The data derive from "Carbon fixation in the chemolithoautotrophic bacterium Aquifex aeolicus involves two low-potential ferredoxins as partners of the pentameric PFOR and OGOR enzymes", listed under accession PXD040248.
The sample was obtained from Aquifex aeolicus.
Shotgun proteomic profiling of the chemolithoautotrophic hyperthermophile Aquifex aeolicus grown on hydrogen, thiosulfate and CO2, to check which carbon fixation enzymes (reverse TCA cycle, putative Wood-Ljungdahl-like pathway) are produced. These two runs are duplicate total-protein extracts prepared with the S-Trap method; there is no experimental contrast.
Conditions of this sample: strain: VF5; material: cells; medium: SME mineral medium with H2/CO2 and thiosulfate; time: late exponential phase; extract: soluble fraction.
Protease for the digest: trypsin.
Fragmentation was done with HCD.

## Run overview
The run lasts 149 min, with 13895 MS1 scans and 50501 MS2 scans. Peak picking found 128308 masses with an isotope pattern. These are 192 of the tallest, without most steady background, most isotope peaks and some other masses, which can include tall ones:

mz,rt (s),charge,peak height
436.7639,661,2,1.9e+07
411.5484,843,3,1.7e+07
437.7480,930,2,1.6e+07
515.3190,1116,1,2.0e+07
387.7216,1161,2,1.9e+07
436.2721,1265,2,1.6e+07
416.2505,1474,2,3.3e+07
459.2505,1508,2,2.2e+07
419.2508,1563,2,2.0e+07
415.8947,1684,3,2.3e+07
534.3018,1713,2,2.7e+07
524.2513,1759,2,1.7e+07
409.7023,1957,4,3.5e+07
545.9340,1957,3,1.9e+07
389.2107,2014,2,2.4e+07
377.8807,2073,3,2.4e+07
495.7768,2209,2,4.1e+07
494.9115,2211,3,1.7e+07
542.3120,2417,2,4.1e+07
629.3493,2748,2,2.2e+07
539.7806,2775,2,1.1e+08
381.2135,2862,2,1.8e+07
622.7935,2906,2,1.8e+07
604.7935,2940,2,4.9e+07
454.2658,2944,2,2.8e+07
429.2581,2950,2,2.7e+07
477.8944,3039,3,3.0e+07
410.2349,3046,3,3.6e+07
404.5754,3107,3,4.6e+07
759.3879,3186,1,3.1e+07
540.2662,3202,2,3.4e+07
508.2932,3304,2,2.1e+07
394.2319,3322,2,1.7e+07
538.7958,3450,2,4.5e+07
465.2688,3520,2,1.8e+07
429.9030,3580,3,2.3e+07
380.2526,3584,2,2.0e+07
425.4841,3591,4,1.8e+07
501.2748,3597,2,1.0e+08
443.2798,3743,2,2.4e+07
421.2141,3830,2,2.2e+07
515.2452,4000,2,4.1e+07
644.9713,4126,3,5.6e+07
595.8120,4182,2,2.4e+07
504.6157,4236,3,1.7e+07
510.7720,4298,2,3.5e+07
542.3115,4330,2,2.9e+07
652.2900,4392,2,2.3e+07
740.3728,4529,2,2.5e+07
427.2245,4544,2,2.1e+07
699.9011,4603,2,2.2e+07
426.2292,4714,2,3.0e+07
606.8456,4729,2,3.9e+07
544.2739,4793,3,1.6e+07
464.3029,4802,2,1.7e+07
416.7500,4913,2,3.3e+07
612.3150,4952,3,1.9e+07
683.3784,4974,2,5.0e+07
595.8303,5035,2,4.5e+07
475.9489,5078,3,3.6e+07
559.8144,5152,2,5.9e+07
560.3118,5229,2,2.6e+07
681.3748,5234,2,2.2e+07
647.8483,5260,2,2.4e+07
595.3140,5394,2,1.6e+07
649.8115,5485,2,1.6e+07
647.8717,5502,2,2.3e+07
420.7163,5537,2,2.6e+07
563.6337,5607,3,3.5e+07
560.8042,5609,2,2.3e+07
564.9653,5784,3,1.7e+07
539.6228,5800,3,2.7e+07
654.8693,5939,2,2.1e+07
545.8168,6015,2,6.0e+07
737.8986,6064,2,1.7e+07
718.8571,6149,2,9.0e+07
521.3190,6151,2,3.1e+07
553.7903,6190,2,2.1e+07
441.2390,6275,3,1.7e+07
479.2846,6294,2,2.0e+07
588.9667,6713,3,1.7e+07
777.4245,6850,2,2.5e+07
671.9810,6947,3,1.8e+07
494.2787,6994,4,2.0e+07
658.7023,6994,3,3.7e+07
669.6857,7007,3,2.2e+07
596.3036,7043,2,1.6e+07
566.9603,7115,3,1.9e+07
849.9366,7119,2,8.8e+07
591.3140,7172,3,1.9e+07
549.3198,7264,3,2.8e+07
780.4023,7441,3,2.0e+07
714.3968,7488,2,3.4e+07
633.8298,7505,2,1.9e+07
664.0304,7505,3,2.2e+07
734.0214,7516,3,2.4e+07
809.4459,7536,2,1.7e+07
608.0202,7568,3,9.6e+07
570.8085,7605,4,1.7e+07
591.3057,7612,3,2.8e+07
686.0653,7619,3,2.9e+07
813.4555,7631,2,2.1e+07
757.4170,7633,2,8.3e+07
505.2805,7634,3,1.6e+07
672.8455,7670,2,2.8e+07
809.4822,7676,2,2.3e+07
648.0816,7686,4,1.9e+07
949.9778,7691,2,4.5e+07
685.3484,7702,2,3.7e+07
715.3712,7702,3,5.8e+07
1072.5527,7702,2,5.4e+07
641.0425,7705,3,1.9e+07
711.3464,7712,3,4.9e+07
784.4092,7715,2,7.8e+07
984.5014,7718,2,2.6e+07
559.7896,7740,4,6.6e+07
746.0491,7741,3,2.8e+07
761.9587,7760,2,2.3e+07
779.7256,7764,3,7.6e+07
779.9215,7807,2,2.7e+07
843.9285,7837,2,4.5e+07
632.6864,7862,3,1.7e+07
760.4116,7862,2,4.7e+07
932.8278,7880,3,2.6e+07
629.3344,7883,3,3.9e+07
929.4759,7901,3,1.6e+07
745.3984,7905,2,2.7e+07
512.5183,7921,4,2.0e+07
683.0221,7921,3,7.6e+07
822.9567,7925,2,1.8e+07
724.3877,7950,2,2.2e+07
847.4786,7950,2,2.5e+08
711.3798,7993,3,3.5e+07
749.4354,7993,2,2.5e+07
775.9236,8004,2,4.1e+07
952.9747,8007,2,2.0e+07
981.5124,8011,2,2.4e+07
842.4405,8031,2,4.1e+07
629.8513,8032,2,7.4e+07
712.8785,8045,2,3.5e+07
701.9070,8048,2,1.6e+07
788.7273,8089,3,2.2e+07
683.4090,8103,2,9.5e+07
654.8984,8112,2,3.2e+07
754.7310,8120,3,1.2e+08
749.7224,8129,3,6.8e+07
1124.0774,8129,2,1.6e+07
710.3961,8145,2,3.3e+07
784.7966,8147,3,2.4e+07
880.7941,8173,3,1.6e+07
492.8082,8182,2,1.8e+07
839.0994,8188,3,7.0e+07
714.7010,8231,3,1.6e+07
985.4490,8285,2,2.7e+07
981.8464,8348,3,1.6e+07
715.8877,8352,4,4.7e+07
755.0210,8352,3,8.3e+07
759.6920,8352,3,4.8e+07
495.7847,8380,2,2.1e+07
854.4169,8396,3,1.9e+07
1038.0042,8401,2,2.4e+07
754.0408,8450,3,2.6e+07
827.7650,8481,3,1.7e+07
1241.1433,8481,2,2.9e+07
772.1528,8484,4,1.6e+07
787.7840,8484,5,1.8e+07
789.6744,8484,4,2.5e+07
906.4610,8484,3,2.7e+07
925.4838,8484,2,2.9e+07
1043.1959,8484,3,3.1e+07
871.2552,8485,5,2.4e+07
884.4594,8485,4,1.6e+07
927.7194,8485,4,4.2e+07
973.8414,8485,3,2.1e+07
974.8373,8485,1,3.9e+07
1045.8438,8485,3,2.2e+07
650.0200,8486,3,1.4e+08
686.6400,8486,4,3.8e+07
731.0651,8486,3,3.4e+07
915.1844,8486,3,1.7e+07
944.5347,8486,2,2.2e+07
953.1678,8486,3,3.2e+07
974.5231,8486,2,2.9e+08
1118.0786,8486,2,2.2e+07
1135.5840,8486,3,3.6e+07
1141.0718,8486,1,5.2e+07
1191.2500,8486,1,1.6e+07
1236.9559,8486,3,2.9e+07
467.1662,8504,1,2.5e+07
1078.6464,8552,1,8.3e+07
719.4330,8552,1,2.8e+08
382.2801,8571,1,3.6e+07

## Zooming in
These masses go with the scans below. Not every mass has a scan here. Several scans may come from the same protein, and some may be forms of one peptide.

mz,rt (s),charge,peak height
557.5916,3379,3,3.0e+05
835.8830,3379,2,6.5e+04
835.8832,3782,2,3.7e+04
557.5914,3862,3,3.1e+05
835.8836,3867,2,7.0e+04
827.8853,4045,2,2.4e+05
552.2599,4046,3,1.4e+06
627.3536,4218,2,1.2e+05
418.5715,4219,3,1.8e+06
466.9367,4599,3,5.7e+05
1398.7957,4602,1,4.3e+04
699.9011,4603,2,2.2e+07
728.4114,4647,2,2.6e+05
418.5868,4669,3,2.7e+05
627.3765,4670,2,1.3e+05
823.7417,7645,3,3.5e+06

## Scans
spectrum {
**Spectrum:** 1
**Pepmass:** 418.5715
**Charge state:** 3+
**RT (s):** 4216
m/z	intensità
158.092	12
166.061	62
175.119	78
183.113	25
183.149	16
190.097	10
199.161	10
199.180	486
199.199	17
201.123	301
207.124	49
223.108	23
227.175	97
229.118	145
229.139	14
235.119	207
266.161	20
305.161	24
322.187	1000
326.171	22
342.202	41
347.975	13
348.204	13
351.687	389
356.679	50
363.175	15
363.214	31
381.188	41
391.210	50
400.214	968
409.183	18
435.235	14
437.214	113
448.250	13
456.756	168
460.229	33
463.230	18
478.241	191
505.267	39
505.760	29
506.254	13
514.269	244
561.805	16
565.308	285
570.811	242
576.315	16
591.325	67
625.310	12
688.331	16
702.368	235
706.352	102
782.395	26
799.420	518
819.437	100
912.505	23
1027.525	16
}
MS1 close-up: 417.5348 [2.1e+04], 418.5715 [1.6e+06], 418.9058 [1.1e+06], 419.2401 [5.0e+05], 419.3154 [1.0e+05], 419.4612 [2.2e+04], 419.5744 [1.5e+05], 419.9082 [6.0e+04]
Interpreted peaks:
y1	175.119
y2	322.187
y3	437.214
y4	565.308
y5	702.368
y5++	351.687
y6	799.420
y6++	400.214
y7	912.505
y7++	456.756
y8	1027.525
y8++	514.269
y9++	570.811
b2	227.175
b3	342.202
y1-NH3	158.092
y2-NH3	305.161
y6-NH3	782.395
y6-H2O++	391.210
y8-H2O++	505.267
y8-NH3++	505.760
y9-H2O++	561.805
a2	199.180
internal LD-CO	201.123
internal PH-CO	207.124
internal LD	229.118
internal PH	235.119
internal HK	266.161
internal DLP	326.171
internal LPH	348.204
internal PHK	363.214
internal HKD	381.188
internal DLPH	463.230
internal PHKD	478.241
internal PHKDF	625.310
Matches:
1) LLDLPHKDFR (0.99)
From: Glyceraldehyde-3-phosphate dehydrogenase (gap, O67161)

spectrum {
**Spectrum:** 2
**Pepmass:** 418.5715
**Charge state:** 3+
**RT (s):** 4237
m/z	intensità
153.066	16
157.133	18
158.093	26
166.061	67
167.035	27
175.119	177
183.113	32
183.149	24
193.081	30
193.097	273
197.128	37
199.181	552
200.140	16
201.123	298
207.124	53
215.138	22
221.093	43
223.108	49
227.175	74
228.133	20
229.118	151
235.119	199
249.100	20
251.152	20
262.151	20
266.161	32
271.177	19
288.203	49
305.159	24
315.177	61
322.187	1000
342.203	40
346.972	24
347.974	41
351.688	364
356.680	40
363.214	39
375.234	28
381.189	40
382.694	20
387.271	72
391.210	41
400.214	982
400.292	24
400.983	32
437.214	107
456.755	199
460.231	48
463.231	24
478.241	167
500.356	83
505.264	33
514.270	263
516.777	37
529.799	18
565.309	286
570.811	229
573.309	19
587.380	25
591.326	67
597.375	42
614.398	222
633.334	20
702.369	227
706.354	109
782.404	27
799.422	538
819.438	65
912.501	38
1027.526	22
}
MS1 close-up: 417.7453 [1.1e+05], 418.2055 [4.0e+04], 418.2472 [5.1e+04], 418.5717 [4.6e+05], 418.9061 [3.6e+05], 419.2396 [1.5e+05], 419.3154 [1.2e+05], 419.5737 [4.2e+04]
The same precursor as scan 1 and at about the same time. Recurring here: that scan's y5++, y6, y6++, y7, y7++, y8, y8++ and y9++.
Interpreted peaks:
y1	175.119
y2	322.187
y3	437.214
y4	565.309
y5	702.369
y5++	351.688
y6	799.422
y6++	400.214
y7	912.501
y7++	456.755
y8	1027.526
y8++	514.270
y9++	570.811
b2	227.175
b3	342.203
y1-NH3	158.093
y2-NH3	305.159
y6-H2O++	391.210
y8-H2O++	505.264
a2	199.181
internal LD-CO	201.123
internal PH-CO	207.124
internal LD	229.118
internal PH	235.119
internal HK	266.161
internal PHK	363.214
internal HKD	381.189
internal DLPH	463.231
internal PHKD	478.241
Matches:
1) LLDLPHKDFR (0.99)
From: Glyceraldehyde-3-phosphate dehydrogenase (gap, O67161)

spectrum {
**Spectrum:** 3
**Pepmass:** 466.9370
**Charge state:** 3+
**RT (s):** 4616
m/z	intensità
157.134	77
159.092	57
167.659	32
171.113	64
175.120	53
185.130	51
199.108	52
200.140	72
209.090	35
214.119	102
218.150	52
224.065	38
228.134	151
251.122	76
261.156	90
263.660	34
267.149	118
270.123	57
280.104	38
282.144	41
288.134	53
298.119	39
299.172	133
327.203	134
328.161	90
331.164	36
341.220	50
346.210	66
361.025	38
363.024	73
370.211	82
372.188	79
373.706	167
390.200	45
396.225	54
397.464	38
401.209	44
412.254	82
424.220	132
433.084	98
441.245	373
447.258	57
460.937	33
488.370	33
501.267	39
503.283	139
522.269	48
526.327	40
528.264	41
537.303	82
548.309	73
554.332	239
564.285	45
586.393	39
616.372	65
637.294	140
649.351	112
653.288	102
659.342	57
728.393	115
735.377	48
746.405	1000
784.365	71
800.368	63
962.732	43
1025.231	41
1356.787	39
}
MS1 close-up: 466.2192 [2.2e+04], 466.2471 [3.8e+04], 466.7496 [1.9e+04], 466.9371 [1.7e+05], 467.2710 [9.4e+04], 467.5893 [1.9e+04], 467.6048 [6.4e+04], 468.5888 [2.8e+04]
Interpreted peaks:
y2	218.150
y4	346.210
y5	447.258
y6	548.309
y7	649.351
y8	746.405
y8++	373.706
b3	214.119
b4	327.203
b5	441.245
b6	554.332
y2-H2O	200.140
y8-H2O	728.393
b5-NH3	424.220
b6-NH3	537.303
precursor-H2O+++	460.937
internal AI-CO	157.134
internal PT-CO	171.113
internal AI	185.130
internal PT	199.108
internal IN	228.134
internal AIN	299.172
internal TTGA	331.164
internal INI	341.220
internal AAIN	370.211
internal AINI	412.254
Matches:
1) AAAINIVPTTTGAAK (0.99)
From: Glyceraldehyde-3-phosphate dehydrogenase (gap, O67161)

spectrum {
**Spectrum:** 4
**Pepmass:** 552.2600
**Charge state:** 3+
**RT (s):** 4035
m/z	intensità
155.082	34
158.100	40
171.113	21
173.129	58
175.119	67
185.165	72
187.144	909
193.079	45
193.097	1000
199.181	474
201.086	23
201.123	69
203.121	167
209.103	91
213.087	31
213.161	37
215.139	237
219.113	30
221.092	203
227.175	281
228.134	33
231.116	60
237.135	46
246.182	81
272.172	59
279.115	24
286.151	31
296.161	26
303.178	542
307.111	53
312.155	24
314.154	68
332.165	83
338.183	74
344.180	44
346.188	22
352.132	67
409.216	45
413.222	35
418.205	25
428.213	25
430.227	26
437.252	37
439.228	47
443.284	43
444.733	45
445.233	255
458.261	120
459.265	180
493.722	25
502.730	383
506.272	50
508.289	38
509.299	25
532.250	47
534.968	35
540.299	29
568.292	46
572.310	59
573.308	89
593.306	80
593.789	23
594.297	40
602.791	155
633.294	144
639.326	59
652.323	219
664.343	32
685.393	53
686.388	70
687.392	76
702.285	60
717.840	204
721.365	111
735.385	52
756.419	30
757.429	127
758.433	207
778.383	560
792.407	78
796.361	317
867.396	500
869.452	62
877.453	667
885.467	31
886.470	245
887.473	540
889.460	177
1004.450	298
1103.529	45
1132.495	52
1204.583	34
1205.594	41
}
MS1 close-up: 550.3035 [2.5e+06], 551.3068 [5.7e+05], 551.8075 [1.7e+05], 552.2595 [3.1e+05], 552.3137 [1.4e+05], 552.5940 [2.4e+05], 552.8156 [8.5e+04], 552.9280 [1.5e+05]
Interpreted peaks:
y1	175.119
y2	303.178
y3	418.205
y4	532.250
y5	633.294
y6	796.361
y7	867.396
y8	1004.450
y8++	502.730
y9	1103.529
y10	1204.583
y10++	602.791
y11++	652.323
y12++	717.840
b2	221.092
b3	352.132
y2-NH3	286.151
y8-H2O++	493.722
y10-H2O++	593.789
a2	193.097
internal MVT-H2O	314.154
internal MVT	332.165
internal TVH	338.183
internal TVHA	409.216
internal VTVH	437.252
y10 isotope	1205.594
Matches:
1) GYMVTVHAYTNDQR (0.99)
From: Glyceraldehyde-3-phosphate dehydrogenase (gap, O67161)
Looks chimeric with: LIVGGASAYPR/2 at m/z 552.31, with b2 227.175, y2 272.172, y4 506.272, y5 593.306, y6 664.343, y7 721.365, y8 778.383, y9 877.453

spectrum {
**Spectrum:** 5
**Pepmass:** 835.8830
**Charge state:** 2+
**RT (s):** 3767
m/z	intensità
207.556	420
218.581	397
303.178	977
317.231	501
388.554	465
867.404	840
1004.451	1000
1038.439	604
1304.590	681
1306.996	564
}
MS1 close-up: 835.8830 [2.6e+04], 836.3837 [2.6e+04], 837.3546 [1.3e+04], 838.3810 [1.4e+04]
Relative to scan 4, this peptide measures about 15.99 Da heavier. Recurring here: that scan's y2, y7 and y8.
Interpreted peaks:
y2	303.178
y7	867.404
y8	1004.451
b12-CH4SO	1304.590
Matches:
1) GYM[+15.9949]VTVHAYTNDQR (0.60)
2) none of these (0.40)
From: Glyceraldehyde-3-phosphate dehydrogenase (gap, O67161), if the peptide is right

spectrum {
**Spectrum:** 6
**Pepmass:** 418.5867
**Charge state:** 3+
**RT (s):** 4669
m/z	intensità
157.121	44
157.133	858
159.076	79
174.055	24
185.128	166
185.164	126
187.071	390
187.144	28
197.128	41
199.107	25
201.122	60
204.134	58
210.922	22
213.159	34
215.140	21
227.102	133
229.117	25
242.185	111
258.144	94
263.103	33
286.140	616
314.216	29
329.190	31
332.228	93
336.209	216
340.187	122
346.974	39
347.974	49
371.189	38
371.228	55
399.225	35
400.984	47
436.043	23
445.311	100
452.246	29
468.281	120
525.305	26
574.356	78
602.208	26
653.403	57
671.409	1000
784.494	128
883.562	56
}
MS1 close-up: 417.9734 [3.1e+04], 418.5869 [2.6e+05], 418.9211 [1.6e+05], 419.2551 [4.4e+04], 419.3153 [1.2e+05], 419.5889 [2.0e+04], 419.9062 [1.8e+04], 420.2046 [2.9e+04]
Interpreted peaks:
y2	204.134
y3	332.228
y4	445.311
y5	574.356
y6	671.409
y6++	336.209
y7	784.494
y8	883.562
b2	185.128
b4	371.189
y3-H2O	314.216
y6-H2O	653.403
b5-H2O	452.246
a2	157.133
internal GE-CO	159.076
internal VI-CO	185.164
internal GE	187.071
internal PE-CO	199.107
internal EV-CO	201.122
internal VI	213.159
internal PE	227.102
internal EV	229.117
internal LK	242.185
internal GEV	286.140
internal IPE	340.187
internal ELK	371.228
internal IGEV	399.225
internal PELK	468.281
internal PELKG	525.305
Matches:
1) AIGEVIPELKGK (0.99)
From: Glyceraldehyde-3-phosphate dehydrogenase (gap, O67161)

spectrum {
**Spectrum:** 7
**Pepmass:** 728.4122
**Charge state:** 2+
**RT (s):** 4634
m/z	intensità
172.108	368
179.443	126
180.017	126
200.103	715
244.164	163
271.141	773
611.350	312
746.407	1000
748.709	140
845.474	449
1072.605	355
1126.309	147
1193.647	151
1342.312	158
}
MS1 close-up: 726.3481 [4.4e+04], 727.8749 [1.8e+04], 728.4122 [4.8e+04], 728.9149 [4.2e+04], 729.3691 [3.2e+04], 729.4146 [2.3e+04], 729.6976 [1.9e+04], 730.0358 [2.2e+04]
Interpreted peaks:
y8	746.407
y9	845.474
y11	1072.605
b2	200.103
b3	271.141
b6	611.350
a2	172.108
Matches:
1) [+57.0215]-AAAINIVPTTTGAAK (0.35)
2) none of these (0.65)
From: Glyceraldehyde-3-phosphate dehydrogenase (gap, O67161), if the peptide is right

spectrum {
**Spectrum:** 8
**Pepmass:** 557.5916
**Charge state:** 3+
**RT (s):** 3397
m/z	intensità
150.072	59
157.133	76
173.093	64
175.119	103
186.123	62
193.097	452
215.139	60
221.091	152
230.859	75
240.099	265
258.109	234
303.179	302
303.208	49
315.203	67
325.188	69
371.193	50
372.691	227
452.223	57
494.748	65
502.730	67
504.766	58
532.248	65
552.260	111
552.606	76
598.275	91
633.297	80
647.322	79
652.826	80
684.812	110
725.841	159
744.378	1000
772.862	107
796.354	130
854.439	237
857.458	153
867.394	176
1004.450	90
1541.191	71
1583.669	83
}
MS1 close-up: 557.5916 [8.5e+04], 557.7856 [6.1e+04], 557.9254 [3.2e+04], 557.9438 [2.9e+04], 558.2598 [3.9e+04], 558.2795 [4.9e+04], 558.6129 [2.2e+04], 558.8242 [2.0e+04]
Relative to scan 4, this peptide measures about 15.99 Da heavier. Shared peaks include that scan's y1, y2, y4, y5, y6, y7, y8 and y8++. Shifted by that mass, divided by the ion's charge: scan 4's y12++ to 725.841.
Interpreted peaks:
y1	175.119
y2	303.179
y4	532.248
y5	633.297
y6	796.354
y7	867.394
y8	1004.450
y8++	502.730
y9++	552.260
y12++	725.841
b2	221.091
a2	193.097
Matches:
1) GYM[+15.9949]VTVHAYTNDQR (0.99)
From: Glyceraldehyde-3-phosphate dehydrogenase (gap, O67161)
Looks chimeric with: EQIPEEIEK/2 at m/z 557.79, with b2 258.109, b3 371.193, y5 647.322, y6 744.378, y7 857.458

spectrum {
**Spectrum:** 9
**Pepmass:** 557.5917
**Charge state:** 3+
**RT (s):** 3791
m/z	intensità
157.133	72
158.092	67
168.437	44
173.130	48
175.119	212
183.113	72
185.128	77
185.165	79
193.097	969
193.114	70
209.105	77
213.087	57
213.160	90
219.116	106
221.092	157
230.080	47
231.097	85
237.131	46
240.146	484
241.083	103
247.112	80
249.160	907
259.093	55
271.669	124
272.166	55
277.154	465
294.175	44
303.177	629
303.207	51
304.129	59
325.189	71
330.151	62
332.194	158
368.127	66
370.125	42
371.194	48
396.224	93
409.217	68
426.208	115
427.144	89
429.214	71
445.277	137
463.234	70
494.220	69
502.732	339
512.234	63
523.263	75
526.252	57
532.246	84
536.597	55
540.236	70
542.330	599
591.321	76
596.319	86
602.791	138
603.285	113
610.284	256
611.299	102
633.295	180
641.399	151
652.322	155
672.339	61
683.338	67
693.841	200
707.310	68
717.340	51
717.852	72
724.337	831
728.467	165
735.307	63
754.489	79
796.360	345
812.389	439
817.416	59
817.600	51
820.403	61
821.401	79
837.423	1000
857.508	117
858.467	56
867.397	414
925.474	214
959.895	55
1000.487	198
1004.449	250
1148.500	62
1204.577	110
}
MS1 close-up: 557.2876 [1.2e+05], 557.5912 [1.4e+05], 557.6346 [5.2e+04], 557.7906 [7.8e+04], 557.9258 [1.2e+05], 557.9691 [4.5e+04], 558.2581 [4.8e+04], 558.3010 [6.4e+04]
Same precursor as scan 8, but 7 min later. Recurring here: scan 8's y1, y2, y4, y5, y6, y7, y8 and y8++.
Interpreted peaks:
y1	175.119
y2	303.177
y4	532.246
y5	633.295
y6	796.360
y7	867.397
y8	1004.449
y8++	502.732
y10	1204.577
y10++	602.791
y11++	652.322
b2	221.092
b3	368.127
y1-NH3	158.092
y8-NH3++	494.220
b3-CH4SO	304.129
a2	193.097
internal TVHA	409.217
Matches:
1) GYM[+15.9949]VTVHAYTNDQR (0.99)
From: Glyceraldehyde-3-phosphate dehydrogenase (gap, O67161)

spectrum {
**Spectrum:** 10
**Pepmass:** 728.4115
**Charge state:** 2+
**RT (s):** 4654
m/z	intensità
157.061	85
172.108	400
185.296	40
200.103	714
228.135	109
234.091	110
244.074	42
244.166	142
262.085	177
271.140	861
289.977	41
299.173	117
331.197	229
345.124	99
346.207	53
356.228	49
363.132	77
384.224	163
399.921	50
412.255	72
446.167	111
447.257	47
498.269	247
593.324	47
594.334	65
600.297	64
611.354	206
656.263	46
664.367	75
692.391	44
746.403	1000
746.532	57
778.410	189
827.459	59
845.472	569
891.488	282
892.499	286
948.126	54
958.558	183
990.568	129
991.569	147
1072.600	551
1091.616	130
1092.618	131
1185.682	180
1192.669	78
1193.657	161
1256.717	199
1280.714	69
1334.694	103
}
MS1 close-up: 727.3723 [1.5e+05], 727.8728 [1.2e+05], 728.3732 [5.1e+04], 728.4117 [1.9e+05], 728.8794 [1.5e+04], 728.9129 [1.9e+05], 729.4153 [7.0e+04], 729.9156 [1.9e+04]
Compared with scan 3, the neutral mass is about 57.02 Da heavier. The peaks in common include scan 3's y4, y5 and y8. Moved by the same mass: that scan's b3 to 271.140, b4 to 384.224, b5 to 498.269, b6 to 611.354.
Interpreted peaks:
y4	346.207
y5	447.257
y8	746.403
y9	845.472
y10	958.558
y11	1072.600
y12	1185.682
y13	1256.717
b2	200.103
b3	271.140
b4	384.224
b5	498.269
b6	611.354
y9-H2O	827.459
b9-NH3	891.488
a2	172.108
a4	356.228
internal IN	228.135
internal AIN	299.173
internal AINI	412.255
b9-NH3 isotope	892.499
Matches:
1) [+57.0215]-AAAINIVPTTTGAAK (0.70)
2) none of these (0.30)
From: Glyceraldehyde-3-phosphate dehydrogenase (gap, O67161), if the peptide is right

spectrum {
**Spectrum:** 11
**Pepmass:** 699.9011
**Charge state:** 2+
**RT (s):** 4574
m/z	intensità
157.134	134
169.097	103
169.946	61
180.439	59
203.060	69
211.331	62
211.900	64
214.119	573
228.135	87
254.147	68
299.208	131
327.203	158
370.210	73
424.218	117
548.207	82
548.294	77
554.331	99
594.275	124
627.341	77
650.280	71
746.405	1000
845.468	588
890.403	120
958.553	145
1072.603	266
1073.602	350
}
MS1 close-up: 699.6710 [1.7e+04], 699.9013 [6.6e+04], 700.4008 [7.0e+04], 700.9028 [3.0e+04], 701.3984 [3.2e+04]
The same neutral mass as scan 3, at another charge. The peaks in common include that scan's b3, b4, b6 and y8.
Interpreted peaks:
y8	746.405
y9	845.468
y10	958.553
y11	1072.603
b3	214.119
b4	327.203
b6	554.331
b5-NH3	424.218
a4	299.208
internal IN	228.135
internal AAIN	370.210
y11 isotope	1073.602
Matches:
1) AAAINIVPTTTGAAK (0.90)
From: Glyceraldehyde-3-phosphate dehydrogenase (gap, O67161)

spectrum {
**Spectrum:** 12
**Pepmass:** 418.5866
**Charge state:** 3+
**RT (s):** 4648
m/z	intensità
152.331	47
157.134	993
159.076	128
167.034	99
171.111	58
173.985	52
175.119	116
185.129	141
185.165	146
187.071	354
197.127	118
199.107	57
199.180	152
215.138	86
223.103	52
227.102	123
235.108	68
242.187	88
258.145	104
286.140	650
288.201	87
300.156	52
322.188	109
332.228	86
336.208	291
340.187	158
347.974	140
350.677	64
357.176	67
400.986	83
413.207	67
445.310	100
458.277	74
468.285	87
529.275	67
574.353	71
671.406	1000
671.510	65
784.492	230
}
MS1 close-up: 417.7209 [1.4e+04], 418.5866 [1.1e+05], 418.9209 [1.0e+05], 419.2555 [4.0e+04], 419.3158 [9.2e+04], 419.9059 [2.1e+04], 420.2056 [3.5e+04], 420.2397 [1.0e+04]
The same precursor as scan 6 and at about the same time. The peaks in common include that scan's b2, y3, y4, y5, y6, y6++ and y7.
Interpreted peaks:
y3	332.228
y4	445.310
y5	574.353
y6	671.406
y6++	336.208
y7	784.492
b2	185.129
a2	157.134
internal GE-CO	159.076
internal IG	171.111
internal GE	187.071
internal PE-CO	199.107
internal PE	227.102
internal LK	242.187
internal GEV	286.140
internal IGE	300.156
internal IPE	340.187
Matches:
1) AIGEVIPELKGK (0.99)
From: Glyceraldehyde-3-phosphate dehydrogenase (gap, O67161)

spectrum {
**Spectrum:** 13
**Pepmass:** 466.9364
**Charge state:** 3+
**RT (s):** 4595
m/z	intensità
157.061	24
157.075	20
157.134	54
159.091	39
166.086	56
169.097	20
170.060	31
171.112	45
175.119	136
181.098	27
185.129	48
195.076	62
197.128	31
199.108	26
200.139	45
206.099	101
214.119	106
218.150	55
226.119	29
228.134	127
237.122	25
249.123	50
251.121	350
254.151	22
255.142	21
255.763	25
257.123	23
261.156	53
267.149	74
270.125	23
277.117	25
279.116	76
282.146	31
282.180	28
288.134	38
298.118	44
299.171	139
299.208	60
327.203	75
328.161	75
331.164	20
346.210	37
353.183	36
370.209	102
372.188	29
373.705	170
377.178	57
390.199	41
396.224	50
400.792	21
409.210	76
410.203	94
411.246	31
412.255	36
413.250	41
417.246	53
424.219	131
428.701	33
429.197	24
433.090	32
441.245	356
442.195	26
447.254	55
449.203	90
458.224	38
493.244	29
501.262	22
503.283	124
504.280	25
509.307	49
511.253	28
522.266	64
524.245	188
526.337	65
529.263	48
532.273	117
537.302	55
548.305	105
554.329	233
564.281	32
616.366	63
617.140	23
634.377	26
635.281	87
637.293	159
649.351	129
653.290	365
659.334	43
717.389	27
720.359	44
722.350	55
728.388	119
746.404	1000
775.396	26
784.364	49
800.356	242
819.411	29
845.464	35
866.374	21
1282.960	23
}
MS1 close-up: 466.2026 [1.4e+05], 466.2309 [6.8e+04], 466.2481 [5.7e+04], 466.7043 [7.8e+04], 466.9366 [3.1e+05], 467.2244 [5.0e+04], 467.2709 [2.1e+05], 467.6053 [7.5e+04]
Same neutral mass as scan 11, at another charge and at about the same time. Recurring here: scan 11's b3, b4, b6, y8 and y9.
Interpreted peaks:
y2	218.150
y4	346.210
y5	447.254
y6	548.305
y7	649.351
y8	746.404
y8++	373.705
y9	845.464
b3	214.119
b4	327.203
b5	441.245
b6	554.329
y2-H2O	200.139
y8-H2O	728.388
b5-NH3	424.219
b6-NH3	537.302
a4	299.208
a5	413.250
a6	526.337
internal AIN	299.171
internal TTGA	331.164
internal AAIN	370.209
internal AINI	412.255
internal PTTTG	458.224
internal PTTTGA	529.263
Matches:
1) AAAINIVPTTTGAAK (0.99)
From: Glyceraldehyde-3-phosphate dehydrogenase (gap, O67161)

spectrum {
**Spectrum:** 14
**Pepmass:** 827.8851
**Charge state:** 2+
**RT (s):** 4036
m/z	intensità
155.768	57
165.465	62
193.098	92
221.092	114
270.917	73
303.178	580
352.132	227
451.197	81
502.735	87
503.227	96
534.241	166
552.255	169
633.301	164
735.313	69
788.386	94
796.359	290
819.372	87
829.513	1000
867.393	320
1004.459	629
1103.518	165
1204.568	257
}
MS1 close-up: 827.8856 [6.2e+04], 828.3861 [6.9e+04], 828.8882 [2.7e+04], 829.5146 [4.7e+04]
The same neutral mass as scan 4, at another charge and at about the same time. Recurring here: that scan's y2, y5, y6, y7, y8, y8++, y9 and y10.
Interpreted peaks:
y2	303.178
y5	633.301
y6	796.359
y7	867.393
y8	1004.459
y8++	502.735
y9	1103.518
y10	1204.568
b2	221.092
b3	352.132
b4	451.197
b5	552.255
b7	788.386
b5-H2O	534.241
a2	193.098
precursor-NH3++	819.372
Matches:
1) GYMVTVHAYTNDQR (0.99)
From: Glyceraldehyde-3-phosphate dehydrogenase (gap, O67161)

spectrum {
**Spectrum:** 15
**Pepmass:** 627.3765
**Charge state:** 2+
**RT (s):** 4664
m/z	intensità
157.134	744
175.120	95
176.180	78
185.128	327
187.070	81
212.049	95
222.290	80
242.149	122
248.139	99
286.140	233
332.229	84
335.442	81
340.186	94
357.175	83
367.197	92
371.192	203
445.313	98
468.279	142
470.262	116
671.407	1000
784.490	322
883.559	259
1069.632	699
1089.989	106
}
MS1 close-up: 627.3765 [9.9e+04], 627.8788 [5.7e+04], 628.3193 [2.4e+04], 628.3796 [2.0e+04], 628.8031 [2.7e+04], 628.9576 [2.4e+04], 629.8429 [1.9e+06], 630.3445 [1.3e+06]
Same neutral mass as scan 6, in a different charge state and at about the same time. Shared peaks include that scan's b2, b4, y3, y4, y6, y7 and y8.
Interpreted peaks:
y3	332.229
y4	445.313
y6	671.407
y7	784.490
y8	883.559
y10	1069.632
b2	185.128
b3	242.149
b4	371.192
b5	470.262
a2	157.134
internal GE	187.070
internal GEV	286.140
internal IPE	340.186
internal PELK	468.279
Matches:
1) AIGEVIPELKGK (0.99)
From: Glyceraldehyde-3-phosphate dehydrogenase (gap, O67161)

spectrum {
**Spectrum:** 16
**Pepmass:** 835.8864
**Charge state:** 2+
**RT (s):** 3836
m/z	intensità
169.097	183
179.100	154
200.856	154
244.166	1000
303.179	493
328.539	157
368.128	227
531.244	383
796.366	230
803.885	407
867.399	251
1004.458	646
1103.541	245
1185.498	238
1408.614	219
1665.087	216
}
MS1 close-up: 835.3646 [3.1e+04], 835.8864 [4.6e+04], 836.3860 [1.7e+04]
The same neutral mass as scan 9, at another charge. The peaks in common include that scan's b3, y2, y6, y7 and y8.
Interpreted peaks:
y2	303.179
y6	796.366
y7	867.399
y8	1004.458
y9	1103.541
b3	368.128
precursor-CH4SO++	803.885
Matches:
1) GYM[+15.9949]VTVHAYTNDQR (0.90)
From: Glyceraldehyde-3-phosphate dehydrogenase (gap, O67161)

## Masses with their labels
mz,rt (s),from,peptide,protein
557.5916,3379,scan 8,GYM[+15.9949]VTVHAYTNDQR,gap
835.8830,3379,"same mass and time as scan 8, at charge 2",GYM[+15.9949]VTVHAYTNDQR,gap
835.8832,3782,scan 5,GYM[+15.9949]VTVHAYTNDQR (uncertain),"gap, if the peptide is right"
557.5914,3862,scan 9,GYM[+15.9949]VTVHAYTNDQR,gap
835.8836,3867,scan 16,GYM[+15.9949]VTVHAYTNDQR,gap
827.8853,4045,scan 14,GYMVTVHAYTNDQR,gap
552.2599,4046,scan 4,GYMVTVHAYTNDQR,gap
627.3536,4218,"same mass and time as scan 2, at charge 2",LLDLPHKDFR,gap
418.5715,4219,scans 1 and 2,LLDLPHKDFR,gap
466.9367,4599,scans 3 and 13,AAAINIVPTTTGAAK,gap
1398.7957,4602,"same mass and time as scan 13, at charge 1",AAAINIVPTTTGAAK,gap
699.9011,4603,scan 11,AAAINIVPTTTGAAK,gap
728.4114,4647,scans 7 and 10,[+57.0215]-AAAINIVPTTTGAAK (uncertain),"gap, if the peptide is right"
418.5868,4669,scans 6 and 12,AIGEVIPELKGK,gap
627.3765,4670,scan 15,AIGEVIPELKGK,gap
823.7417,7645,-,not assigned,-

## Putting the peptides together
- Scans 1, 2, 3, 4, 6, 8, 9, 11, 12, 13, 14, 15 and 16: 4 peptides of Glyceraldehyde-3-phosphate dehydrogenase (gap, O67161). These scans cover residues 173-196 and 200-226 of its 342 residues. Scans 5, 7 and 10 may belong here too.